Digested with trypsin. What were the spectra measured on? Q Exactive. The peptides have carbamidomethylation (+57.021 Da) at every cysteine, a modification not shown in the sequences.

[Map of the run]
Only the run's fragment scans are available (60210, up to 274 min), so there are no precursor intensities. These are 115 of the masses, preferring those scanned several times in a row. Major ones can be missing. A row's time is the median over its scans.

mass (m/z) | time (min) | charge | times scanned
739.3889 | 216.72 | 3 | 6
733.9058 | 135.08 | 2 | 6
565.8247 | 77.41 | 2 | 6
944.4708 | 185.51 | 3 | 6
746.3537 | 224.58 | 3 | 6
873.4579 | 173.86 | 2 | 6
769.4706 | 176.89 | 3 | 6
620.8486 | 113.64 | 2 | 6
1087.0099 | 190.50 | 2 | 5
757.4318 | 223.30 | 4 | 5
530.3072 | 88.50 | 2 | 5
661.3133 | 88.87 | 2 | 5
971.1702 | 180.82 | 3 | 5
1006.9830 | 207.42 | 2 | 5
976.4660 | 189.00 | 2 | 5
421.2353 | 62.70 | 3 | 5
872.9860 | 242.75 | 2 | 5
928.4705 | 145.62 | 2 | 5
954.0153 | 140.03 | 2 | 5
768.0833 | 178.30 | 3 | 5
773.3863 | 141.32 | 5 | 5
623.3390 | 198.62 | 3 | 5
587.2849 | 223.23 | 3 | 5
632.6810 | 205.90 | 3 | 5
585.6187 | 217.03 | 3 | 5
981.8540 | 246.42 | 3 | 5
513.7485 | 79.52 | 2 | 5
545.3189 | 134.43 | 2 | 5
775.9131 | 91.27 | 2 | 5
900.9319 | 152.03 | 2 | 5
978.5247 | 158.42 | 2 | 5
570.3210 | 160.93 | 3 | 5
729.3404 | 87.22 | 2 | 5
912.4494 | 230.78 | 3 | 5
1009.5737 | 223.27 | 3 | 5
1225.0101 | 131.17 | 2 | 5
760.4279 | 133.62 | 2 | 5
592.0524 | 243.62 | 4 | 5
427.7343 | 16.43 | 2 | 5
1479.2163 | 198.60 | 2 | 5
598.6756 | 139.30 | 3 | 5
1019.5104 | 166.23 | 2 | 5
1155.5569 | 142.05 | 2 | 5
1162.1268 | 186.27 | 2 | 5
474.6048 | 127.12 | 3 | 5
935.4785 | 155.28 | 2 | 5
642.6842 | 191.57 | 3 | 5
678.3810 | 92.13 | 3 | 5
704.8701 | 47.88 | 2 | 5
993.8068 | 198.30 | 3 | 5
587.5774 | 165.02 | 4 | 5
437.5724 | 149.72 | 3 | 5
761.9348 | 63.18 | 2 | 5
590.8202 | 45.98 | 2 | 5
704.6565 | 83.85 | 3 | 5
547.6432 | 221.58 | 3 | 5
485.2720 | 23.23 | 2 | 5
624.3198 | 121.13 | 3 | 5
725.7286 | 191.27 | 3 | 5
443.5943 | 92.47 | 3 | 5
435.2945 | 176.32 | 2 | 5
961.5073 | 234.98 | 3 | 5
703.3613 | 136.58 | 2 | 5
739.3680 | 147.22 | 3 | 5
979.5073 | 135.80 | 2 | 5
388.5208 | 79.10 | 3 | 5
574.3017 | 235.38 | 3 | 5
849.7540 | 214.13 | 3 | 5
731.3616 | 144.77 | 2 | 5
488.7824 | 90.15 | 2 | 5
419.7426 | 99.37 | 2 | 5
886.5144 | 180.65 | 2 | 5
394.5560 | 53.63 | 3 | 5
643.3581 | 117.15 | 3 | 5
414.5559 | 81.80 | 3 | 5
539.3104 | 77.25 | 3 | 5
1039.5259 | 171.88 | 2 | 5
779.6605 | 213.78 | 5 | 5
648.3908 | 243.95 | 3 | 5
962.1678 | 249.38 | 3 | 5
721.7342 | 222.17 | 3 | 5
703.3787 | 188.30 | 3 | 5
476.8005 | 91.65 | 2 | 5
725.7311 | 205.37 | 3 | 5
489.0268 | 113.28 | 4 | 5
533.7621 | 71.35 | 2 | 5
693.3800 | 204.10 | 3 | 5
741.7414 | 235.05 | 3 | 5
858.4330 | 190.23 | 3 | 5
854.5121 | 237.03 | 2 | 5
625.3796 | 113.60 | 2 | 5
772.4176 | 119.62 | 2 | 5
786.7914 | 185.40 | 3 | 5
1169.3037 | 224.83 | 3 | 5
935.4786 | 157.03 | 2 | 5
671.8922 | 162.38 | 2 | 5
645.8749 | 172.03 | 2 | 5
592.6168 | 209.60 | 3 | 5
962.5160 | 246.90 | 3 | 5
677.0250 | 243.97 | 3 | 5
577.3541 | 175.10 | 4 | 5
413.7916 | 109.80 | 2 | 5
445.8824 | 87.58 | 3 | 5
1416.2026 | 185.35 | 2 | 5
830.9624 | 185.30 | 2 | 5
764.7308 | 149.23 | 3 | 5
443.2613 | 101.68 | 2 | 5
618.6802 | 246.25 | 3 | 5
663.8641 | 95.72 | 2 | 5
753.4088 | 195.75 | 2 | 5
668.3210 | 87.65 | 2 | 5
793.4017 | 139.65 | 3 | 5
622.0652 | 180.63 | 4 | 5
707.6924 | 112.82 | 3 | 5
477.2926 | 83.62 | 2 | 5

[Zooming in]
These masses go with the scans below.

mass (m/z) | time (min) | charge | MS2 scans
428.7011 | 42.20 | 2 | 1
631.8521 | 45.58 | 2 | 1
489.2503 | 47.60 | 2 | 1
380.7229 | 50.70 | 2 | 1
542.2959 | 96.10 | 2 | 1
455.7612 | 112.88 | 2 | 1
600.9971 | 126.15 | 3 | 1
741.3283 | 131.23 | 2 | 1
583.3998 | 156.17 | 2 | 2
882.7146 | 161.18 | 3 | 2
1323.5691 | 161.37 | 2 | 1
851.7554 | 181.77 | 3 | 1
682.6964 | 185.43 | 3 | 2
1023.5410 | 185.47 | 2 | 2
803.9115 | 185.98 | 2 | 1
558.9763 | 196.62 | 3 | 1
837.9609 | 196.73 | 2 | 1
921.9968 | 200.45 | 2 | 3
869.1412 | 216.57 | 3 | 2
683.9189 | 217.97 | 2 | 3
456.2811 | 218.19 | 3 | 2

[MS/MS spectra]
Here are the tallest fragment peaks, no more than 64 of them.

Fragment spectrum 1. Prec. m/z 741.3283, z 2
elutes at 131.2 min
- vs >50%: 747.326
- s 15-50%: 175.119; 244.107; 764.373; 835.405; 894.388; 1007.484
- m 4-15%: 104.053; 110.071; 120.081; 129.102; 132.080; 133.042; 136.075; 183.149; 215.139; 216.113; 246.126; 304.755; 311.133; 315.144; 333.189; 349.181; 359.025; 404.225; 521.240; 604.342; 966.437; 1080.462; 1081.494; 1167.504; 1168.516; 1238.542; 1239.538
Marked peaks:
747.326,y(7)
894.388,y(8)
244.107,b(2)
1007.484,y(9)
175.119,y(1)
349.181,y(3)
120.081,imm(F)
1239.538,y(11) isotope
1168.516,y(10) isotope
216.113,a(2)
1167.504,y(10)
1238.542,y(11)
315.144,b(3)
133.042,imm(C(cam))
Best candidate: GWACLFPEGDSSR
Match confidence: high

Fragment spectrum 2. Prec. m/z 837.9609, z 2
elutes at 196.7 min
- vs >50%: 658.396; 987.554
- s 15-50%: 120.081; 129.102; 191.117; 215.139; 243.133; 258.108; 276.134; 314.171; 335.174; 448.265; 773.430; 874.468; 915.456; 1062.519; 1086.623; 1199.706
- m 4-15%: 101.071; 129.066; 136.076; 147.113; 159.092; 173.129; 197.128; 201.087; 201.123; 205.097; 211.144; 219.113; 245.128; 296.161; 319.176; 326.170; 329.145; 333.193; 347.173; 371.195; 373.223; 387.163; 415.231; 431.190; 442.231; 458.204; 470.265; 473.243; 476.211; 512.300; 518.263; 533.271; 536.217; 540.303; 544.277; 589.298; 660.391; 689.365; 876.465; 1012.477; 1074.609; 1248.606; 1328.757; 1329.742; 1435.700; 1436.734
Marked peaks:
658.396,y(6)
987.554,y(9)
276.134,b(3)
1086.623,y(10)
314.171,int AEL
120.081,imm(F)
874.468,y(8)
215.139,int LT
129.102,y(1)-H2O
243.133,int EL
335.174,y(3)
773.430,y(7)
191.117,a(2)
258.108,int GAE
1199.706,y(11)
476.211,b(5)
219.113,b(2)
589.298,b(6)
371.195,int GAEL
129.066,int GA
296.161,int AEL-H2O
211.144,int PL
147.113,y(1)
347.173,b(4)
1328.757,y(12)
458.204,b(5)-H2O
201.087,int AE
319.176,a(4)
205.097,int FG
326.170,int DPL
101.071,int GA-CO
197.128,int LT-H2O
Best candidate: AFGAELVLTDPLLGMK
Match confidence: high

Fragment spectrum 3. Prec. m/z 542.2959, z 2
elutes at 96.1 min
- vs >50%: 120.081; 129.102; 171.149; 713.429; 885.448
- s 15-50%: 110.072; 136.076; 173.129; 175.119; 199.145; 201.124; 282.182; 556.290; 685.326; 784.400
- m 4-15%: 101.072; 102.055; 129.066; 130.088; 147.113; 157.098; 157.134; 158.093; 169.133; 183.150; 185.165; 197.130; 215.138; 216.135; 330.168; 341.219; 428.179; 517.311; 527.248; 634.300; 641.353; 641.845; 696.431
Marked peaks:
885.448,y(7)
171.149,a(2)
120.081,imm(F)
685.326,y(5)
175.119,y(1)
201.124,int VT
556.290,y(4)
784.400,y(6)
173.129,int VT-CO
199.145,b(2)
136.076,imm(Y)
282.182,b(3)-H2O
102.055,imm(E)
158.093,y(1)-NH3
330.168,int TVE
Best candidate: VVTVEYAFR
Match confidence: fairly high

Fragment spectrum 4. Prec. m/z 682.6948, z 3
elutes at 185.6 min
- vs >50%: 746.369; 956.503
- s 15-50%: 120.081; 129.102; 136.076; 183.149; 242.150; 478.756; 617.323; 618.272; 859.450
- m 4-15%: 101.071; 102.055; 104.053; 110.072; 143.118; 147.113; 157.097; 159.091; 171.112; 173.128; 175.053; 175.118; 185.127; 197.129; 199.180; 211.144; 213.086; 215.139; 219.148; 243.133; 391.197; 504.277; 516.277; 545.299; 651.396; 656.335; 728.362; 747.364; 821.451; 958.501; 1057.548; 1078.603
Marked peaks:
956.503,y(9)
746.369,y(7)
120.081,imm(F)
183.149,int PI-CO
478.756,y(9)^2+
617.323,y(6)
859.450,y(8)
129.102,y(1)-H2O
242.150,b(3)
102.055,imm(E)
516.277,y(5)
1057.548,y(10)
215.139,int LT
147.113,y(1)
197.129,int LT-H2O
185.127,int AL
728.362,y(7)-H2O
243.133,int LE
211.144,int PI
101.071,a(2)
Best candidate: GALETFVSALTPIETSQGPK
Match confidence: fairly high

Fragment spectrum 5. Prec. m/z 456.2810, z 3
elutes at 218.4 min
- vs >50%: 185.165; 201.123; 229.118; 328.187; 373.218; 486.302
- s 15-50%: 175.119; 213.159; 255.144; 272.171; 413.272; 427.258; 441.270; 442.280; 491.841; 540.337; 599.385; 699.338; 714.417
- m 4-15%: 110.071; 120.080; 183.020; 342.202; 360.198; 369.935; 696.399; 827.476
Marked peaks:
328.187,b(3)
373.218,y(3)
185.165,a(2)
486.302,y(4)
229.118,int LD
201.123,int LD-CO
441.270,b(4)
272.171,y(2)
599.385,y(5)
714.417,y(6)
175.119,y(1)
213.159,b(2)
255.144,y(2)-NH3
413.272,a(4)
540.337,b(5)
696.399,y(6)-H2O
342.202,int LDL
Best candidate: VLDLVLDLLTPR
Match confidence: high

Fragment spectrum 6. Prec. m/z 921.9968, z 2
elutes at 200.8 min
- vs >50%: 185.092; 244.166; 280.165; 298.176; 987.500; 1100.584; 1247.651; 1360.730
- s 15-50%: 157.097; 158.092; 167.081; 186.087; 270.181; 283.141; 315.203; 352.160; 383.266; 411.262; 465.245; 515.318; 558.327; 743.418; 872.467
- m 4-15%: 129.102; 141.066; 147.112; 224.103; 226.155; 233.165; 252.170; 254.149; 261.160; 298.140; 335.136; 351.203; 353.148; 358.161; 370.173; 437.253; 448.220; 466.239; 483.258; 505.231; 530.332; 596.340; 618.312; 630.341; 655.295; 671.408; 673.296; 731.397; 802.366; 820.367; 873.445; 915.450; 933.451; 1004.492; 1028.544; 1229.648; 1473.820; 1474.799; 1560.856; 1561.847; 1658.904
Marked peaks:
1247.651,y(11)
298.176,y(3)-NH3
185.092,int PS
244.166,y(2)
987.500,y(9)
1360.730,y(12)
315.203,y(3)
158.092,a(2)
167.081,int PS-H2O
411.262,y(4)-NH3
186.087,b(2)
465.245,b(5)-H2O
515.318,y(5)
283.141,b(3)
352.160,b(4)-H2O
872.467,y(8)
743.418,b(7)
558.327,int PSIIF
157.097,int PS-CO
630.341,y(6)
226.155,y(2)-H2O
483.258,b(5)
596.340,b(6)
147.112,y(1)
370.173,b(4)
261.160,int IF
1473.820,y(13)
233.165,int IF-CO
505.231,int FIDE
129.102,y(1)-H2O
353.148,b(4)-NH3
358.161,int IDE
1229.648,y(11)-H2O
671.408,int PSIIFI
1560.856,y(14)
Best candidate: NAPSIIFIDEIDSIAPK
Match confidence: high

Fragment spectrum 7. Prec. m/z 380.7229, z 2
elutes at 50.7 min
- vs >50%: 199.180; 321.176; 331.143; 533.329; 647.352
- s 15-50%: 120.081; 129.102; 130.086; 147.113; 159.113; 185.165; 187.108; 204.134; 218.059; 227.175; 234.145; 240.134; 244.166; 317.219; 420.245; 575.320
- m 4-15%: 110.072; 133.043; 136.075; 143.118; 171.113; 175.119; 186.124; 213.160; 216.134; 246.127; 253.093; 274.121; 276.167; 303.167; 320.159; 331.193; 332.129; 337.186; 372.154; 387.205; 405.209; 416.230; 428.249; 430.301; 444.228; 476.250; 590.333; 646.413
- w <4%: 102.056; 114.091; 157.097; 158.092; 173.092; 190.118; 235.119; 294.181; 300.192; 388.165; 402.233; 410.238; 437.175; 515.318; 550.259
Marked peaks:
647.352,y(6)
331.143,b(3)
129.102,y(1)-H2O
204.134,y(2)
147.113,y(1)
317.219,y(3)
130.086,y(1)-NH3
187.108,y(2)-NH3
590.333,y(5)
133.043,imm(C(cam))
430.301,y(4)
171.113,b(2)
143.118,a(2)
186.124,y(2)-H2O
416.230,a(4)
444.228,b(4)
387.205,int CLI
300.192,y(3)-NH3
Best candidate: IGCLIGK
Match confidence: low
Other possibilities: IGCIIGK, low

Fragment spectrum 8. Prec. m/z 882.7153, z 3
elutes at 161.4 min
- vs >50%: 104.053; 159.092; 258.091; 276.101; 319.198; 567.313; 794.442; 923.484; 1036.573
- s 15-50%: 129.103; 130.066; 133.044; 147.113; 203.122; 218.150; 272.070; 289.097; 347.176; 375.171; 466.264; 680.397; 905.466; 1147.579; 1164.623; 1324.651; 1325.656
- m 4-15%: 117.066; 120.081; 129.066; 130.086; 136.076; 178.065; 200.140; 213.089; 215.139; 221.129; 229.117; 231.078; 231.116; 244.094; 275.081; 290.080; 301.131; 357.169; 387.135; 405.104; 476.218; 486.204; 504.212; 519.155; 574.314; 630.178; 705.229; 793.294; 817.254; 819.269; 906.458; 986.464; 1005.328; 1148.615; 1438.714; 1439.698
Marked peaks: no assignments
Best candidate: none found

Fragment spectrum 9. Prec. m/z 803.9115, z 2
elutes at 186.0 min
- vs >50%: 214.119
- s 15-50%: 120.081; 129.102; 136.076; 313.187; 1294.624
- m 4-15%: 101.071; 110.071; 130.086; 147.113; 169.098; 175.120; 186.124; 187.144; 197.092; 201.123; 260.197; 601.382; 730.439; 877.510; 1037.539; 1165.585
Marked peaks:
214.119,b(2)
129.102,y(1)-H2O
120.081,imm(F)
1294.624,y(10)
313.187,b(3)
147.113,y(1)
1037.539,y(8)
130.086,y(1)-NH3
101.071,imm(Q)
260.197,y(2)
1165.585,y(9)
877.510,y(7)
197.092,b(2)-NH3
601.382,y(5)
186.124,a(2)
730.439,y(6)
Best candidate: VNVEQCFEELVLK
Match confidence: high

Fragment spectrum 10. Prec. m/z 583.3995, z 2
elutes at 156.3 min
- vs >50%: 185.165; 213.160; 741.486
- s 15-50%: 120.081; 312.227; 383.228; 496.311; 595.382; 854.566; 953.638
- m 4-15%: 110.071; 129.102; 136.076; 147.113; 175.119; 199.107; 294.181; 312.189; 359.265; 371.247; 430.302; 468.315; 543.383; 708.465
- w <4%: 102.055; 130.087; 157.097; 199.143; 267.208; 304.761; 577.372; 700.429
Marked peaks:
213.160,b(2)
185.165,a(2)
741.486,y(7)
312.227,b(3)
953.638,y(9)
383.228,int PTLA
496.311,int PTLAL
595.382,int PTLALV
854.566,y(8)
371.247,y(7)^2+
129.102,y(1)-H2O
147.113,y(1)
312.189,int LPT
359.265,y(3)
294.181,int LPT-H2O
430.302,y(4)
468.315,y(9)-H2O^2+
199.107,int PT
543.383,y(5)
199.143,int VV
130.087,y(1)-NH3
Best candidate: IVVLPTLALVK
Match confidence: high

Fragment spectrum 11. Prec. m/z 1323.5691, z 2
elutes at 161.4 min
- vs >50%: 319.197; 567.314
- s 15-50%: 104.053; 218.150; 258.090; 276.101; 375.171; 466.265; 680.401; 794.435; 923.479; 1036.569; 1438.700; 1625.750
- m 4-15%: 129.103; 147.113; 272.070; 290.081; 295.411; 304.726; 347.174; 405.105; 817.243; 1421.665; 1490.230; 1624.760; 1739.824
Marked peaks: no assignments
Best candidate: unidentified

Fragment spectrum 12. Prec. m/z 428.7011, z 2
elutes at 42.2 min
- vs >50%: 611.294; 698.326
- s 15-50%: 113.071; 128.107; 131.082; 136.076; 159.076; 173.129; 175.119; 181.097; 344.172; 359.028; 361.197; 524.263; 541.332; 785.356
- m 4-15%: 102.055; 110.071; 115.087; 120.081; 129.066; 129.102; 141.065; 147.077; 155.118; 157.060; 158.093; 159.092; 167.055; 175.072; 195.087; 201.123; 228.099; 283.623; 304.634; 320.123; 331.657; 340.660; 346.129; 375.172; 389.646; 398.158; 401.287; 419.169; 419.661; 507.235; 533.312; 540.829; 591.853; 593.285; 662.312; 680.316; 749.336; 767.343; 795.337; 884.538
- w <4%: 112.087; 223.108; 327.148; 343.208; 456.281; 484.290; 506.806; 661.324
Marked peaks:
698.326,y(5)
611.294,y(4)
175.119,y(1)
131.082,a(2)
524.263,y(3)
361.197,y(2)
785.356,y(6)
159.076,b(2)
136.076,imm(Y)
344.172,y(2)-NH3
159.092,imm(W)
147.077,int SS-CO
767.343,y(6)-H2O
158.093,y(1)-NH3
175.072,int SS
141.065,b(2)-H2O
228.099,b(3)-H2O
680.316,y(5)-H2O
340.660,y(5)-H2O^2+
157.060,int SS-H2O
507.235,y(3)-NH3
593.285,y(4)-H2O
112.087,imm(R-NH3)
Best candidate: ASSSYWR
Match confidence: high

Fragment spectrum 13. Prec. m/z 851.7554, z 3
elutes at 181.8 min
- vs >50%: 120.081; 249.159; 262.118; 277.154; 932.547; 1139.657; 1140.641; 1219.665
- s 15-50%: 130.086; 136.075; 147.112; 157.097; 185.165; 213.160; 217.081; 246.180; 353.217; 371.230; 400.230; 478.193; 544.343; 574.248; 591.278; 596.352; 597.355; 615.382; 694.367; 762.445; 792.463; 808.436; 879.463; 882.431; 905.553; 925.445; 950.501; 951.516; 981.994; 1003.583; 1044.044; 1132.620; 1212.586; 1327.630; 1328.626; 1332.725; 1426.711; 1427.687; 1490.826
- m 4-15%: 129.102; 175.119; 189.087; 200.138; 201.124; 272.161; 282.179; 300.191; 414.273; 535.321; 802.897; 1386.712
Marked peaks:
120.081,imm(F)
1139.657,y(11)
925.445,y(18)^2+
217.081,b(2)
981.994,y(19)^2+
147.112,y(1)
353.217,y(7)^2+
478.193,b(4)
591.278,b(5)
792.463,y(8)
246.180,y(2)
574.248,b(5)-NH3
130.086,y(1)-NH3
371.230,int ILSG
905.553,y(9)
1386.712,y(13)
129.102,y(1)-H2O
189.087,a(2)
802.897,y(15)^2+
535.321,y(5)
Best candidate: SEFNILSGTSMSCPHISGLAAFVK
Match confidence: high

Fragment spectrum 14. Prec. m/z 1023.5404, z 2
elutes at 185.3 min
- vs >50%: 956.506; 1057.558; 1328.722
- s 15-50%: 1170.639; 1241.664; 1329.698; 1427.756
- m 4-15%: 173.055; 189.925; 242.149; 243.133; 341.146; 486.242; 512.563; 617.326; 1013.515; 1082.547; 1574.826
Same neutral mass as scan 4, in a different charge state and at about the same time. Shared peaks include scan 4's b(3), y(6), y(9) and y(10).
Marked peaks:
956.506,y(9)
1328.722,y(13)
1057.558,y(10)
1170.639,y(11)
1427.756,y(14)
1241.664,y(12)
617.326,y(6)
243.133,int LE
242.149,b(3)
1574.826,y(15)
Best candidate: GALETFVSALTPIETSQGPK
Match confidence: fairly high

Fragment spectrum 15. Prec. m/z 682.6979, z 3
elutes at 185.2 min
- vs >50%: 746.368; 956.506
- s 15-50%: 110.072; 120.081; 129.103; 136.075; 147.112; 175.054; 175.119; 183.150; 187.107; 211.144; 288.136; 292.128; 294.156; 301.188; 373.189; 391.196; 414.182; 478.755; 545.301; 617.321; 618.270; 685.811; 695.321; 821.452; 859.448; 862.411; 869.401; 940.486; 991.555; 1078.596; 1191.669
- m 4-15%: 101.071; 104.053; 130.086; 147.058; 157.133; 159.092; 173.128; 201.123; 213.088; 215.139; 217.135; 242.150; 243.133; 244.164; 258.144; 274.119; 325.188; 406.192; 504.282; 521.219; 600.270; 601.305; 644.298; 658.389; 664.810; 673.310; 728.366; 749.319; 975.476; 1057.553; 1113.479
The same neutral mass as scan 14, at another charge and at about the same time. The peaks in common include scan 14's b(3), y(6), y(9) and y(10).
Marked peaks:
956.506,y(9)
746.368,y(7)
120.081,imm(F)
129.103,y(1)-H2O
478.755,y(9)^2+
859.448,y(8)
617.321,y(6)
147.112,y(1)
301.188,y(3)
101.071,a(2)
242.150,b(3)
1057.553,y(10)
601.305,b(6)-H2O
244.164,y(2)
728.366,y(7)-H2O
130.086,y(1)-NH3
258.144,int VSA
Best candidate: GALETFVSALTPIETSQGPK
Match confidence: fairly high

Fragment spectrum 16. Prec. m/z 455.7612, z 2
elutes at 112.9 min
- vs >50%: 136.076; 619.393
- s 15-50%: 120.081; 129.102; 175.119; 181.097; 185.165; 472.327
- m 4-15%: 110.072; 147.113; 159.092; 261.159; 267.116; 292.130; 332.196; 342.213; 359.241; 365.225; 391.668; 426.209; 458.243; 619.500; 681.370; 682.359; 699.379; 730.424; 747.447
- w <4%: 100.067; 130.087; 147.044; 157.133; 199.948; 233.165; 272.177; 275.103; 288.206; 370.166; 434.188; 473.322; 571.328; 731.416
Marked peaks:
136.076,imm(Y)
619.393,y(5)
175.119,y(1)
120.081,imm(F)
472.327,y(4)
292.130,b(2)
730.424,y(6)-NH3
359.241,y(3)
747.447,y(6)
332.196,int FLA
342.213,y(3)-NH3
261.159,int FL
275.103,b(2)-NH3
288.206,y(2)
233.165,int FL-CO
Best candidate: YQFLALR
Match confidence: high

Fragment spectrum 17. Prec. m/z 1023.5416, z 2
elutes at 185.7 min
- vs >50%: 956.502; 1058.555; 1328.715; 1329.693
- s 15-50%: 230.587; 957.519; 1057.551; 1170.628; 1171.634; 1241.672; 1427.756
The same precursor as scan 14 and at about the same time. Shared peaks include scan 14's y(9), y(10), y(11), y(12), y(13) and y(14).
Marked peaks:
956.502,y(9)
1328.715,y(13)
1057.551,y(10)
1171.634,y(11) isotope
1170.628,y(11)
1241.672,y(12)
1427.756,y(14)
Best candidate: GALETFVSALTPIETSQGPK
Match confidence: fairly high

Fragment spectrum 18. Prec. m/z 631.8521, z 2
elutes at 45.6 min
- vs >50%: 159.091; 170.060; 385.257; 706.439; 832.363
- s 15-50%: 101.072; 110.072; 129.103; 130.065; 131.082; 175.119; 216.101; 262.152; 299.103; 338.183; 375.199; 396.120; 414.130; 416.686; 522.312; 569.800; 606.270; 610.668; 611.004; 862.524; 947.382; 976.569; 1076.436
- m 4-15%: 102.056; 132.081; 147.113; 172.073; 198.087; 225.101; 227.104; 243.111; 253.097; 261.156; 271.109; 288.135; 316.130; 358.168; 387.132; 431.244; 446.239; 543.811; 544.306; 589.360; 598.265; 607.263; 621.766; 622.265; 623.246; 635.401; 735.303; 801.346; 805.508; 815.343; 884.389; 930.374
Marked peaks:
706.439,y(6)
385.257,y(3)
862.524,y(8)
522.312,y(4)
976.569,y(9)
175.119,y(1)
101.072,imm(Q)
110.072,imm(H)
131.082,a(2)
544.306,y(10)-NH3^2+
635.401,y(5)
805.508,y(7)
Best candidate: SAQNGVAIHPLR
Match confidence: high

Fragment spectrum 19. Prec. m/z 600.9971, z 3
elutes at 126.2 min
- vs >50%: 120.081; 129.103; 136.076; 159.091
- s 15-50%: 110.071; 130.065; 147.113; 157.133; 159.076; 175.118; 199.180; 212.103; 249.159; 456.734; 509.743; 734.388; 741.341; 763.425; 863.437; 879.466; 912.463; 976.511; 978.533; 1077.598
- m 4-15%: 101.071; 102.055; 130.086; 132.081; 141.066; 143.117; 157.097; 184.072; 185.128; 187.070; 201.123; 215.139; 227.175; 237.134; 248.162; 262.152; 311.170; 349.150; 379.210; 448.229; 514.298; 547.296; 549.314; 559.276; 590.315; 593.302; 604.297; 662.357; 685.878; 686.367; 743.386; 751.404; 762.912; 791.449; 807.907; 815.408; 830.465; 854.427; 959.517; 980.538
Marked peaks: no assignments
Best candidate: no peptide assigned

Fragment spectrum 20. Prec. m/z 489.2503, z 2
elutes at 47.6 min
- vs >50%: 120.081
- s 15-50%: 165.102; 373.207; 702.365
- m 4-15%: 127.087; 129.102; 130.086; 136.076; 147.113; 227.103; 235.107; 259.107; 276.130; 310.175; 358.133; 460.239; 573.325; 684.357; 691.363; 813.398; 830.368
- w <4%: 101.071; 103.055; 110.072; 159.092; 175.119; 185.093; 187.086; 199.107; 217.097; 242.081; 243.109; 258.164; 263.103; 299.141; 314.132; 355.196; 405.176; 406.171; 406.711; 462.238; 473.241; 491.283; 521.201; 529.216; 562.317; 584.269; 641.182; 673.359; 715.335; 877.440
Marked peaks:
120.081,imm(F)
373.207,y(3)
702.365,y(6)
147.113,y(1)
460.239,y(4)
813.398,y(7)-NH3
129.102,y(1)-H2O
130.086,y(1)-NH3
276.130,b(2)
684.357,y(6)-H2O
227.103,int PE
573.325,y(5)
259.107,b(2)-NH3
406.711,y(7)-H2O^2+
101.071,imm(Q)
185.093,int SP
355.196,y(3)-H2O
199.107,int PE-CO
314.132,int SPE
405.176,b(3)
Best candidate: FQELSPEK
Match confidence: high

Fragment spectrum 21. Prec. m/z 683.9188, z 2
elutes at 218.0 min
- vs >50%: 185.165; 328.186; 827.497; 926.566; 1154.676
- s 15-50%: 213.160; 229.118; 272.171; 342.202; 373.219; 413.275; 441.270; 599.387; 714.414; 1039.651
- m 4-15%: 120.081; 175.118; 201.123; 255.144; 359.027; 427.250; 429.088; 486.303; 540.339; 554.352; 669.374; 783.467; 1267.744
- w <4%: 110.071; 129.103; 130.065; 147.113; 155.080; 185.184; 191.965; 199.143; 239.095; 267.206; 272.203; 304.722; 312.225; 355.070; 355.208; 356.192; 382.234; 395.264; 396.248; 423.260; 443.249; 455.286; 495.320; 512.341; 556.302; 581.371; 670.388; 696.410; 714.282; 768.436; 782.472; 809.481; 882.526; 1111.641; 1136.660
Same neutral mass as scan 5, in a different charge state and at about the same time. Shared peaks include that scan's b(4), b(5), y(1), y(2), y(3), y(4), y(5) and y(6).
Marked peaks:
328.186,b(3)
827.497,y(7)
185.165,a(2)
1154.676,y(10)
926.566,y(8)
599.387,y(5)
714.414,y(6)
213.160,b(2)
373.219,y(3)
441.270,b(4)
272.171,y(2)
413.275,a(4)
342.202,int LDL
229.118,int LD
1039.651,y(9)
486.303,y(4)
540.339,b(5)
255.144,y(2)-NH3
201.123,int LD-CO
175.118,y(1)
512.341,a(5)
356.192,y(3)-NH3
455.286,int LDLL
809.481,y(7)-H2O
1136.660,y(10)-H2O
355.208,y(3)-H2O
443.249,int DLLT
581.371,y(5)-H2O
423.260,b(4)-H2O
Best candidate: VLDLVLDLLTPR
Match confidence: high

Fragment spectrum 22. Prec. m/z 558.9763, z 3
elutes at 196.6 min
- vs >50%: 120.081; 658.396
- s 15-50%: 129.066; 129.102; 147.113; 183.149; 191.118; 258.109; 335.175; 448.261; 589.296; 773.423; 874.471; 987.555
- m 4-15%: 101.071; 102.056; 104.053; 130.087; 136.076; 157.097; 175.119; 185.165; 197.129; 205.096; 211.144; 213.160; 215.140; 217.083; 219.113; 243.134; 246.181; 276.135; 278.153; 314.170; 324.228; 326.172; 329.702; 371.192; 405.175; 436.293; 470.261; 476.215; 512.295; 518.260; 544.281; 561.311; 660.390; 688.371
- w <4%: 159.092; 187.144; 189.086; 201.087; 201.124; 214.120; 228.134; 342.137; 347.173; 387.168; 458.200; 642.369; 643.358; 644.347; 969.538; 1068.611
The same neutral mass as scan 2, at another charge and at about the same time. The peaks in common include scan 2's b(5), b(6), y(1), y(3), y(6), y(7), y(8) and y(9).
Marked peaks:
120.081,imm(F)
658.396,y(6)
191.118,a(2)
874.471,y(8)
147.113,y(1)
335.175,y(3)
448.261,y(4)
258.109,int GAE
129.102,y(1)-H2O
773.423,y(7)
589.296,b(6)
987.555,y(9)
129.066,int GA
183.149,int PL-CO
130.087,y(1)-NH3
371.192,int GAEL
185.165,int LV-CO
329.702,y(6)^2+
219.113,b(2)
476.215,b(5)
211.144,int PL
213.160,int LV
276.135,b(3)
688.371,b(7)
101.071,int GA-CO
215.140,int LT
197.129,int LT-H2O
405.175,int FGAE
326.172,int DPL
102.056,imm(E)
243.134,int EL
324.228,int PLL
104.053,imm(M)
512.295,int PLLGM
314.170,int AEL
278.153,y(2)
217.083,int TD
205.096,int FG
969.538,y(9)-H2O
201.087,int AE
347.173,b(4)
1068.611,y(10)-H2O
189.086,int TD-CO
187.144,int LT-CO
458.200,b(5)-H2O
Best candidate: AFGAELVLTDPLLGMK
Match confidence: high

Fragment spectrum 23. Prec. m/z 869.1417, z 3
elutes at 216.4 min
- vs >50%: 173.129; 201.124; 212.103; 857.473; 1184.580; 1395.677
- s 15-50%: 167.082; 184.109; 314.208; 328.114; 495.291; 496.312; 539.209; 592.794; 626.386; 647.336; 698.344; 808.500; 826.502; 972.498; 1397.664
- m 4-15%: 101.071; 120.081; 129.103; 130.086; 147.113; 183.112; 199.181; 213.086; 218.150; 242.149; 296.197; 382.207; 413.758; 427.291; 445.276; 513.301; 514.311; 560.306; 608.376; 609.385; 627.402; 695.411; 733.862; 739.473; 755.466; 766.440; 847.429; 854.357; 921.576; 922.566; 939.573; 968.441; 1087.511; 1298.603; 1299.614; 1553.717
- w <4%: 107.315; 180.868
Marked peaks:
857.473,y(8)
1184.580,y(11)
212.103,int PN
1395.677,y(13)
201.124,b(2)
173.129,a(2)
314.208,b(3)
592.794,y(11)^2+
698.344,y(13)^2+
808.500,b(8)-H2O
972.498,y(9)
539.209,int PNPDD
496.312,b(5)-H2O
826.502,b(8)
647.336,y(6)
328.114,int PDD
184.109,int PN-CO
296.197,b(3)-H2O
921.576,b(9)-H2O
129.103,y(1)-H2O
218.150,y(2)
627.402,b(6)
445.276,y(4)
213.086,int PD
922.566,b(9)-NH3
130.086,y(1)-NH3
560.306,y(5)
733.862,y(14)^2+
427.291,b(4)
755.466,b(7)
101.071,imm(Q)
147.113,y(1)
183.112,b(2)-H2O
242.149,int IQ
Best candidate: TVLLSIQALLSAPNPDDPLSDNIAK
Match confidence: high

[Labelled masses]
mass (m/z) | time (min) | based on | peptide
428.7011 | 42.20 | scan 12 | ASSSYWR
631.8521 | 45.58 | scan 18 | SAQNGVAIHPLR
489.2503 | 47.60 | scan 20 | FQELSPEK
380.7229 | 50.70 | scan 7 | IGCLIGK (I or L uncertain)
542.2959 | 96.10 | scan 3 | VVTVEYAFR
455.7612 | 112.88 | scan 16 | YQFLALR
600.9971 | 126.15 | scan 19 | unknown
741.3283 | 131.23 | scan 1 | GWACLFPEGDSSR
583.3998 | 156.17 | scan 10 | IVVLPTLALVK
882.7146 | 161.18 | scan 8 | unknown
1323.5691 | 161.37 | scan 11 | unknown
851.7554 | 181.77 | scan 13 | SEFNILSGTSMSCPHISGLAAFVK
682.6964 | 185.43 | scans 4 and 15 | GALETFVSALTPIETSQGPK
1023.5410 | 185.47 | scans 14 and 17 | GALETFVSALTPIETSQGPK
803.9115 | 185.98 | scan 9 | VNVEQCFEELVLK
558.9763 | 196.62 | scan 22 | AFGAELVLTDPLLGMK
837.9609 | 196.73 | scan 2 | AFGAELVLTDPLLGMK
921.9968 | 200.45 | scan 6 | NAPSIIFIDEIDSIAPK
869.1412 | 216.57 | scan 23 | TVLLSIQALLSAPNPDDPLSDNIAK
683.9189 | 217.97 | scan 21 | VLDLVLDLLTPR
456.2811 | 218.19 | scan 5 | VLDLVLDLLTPR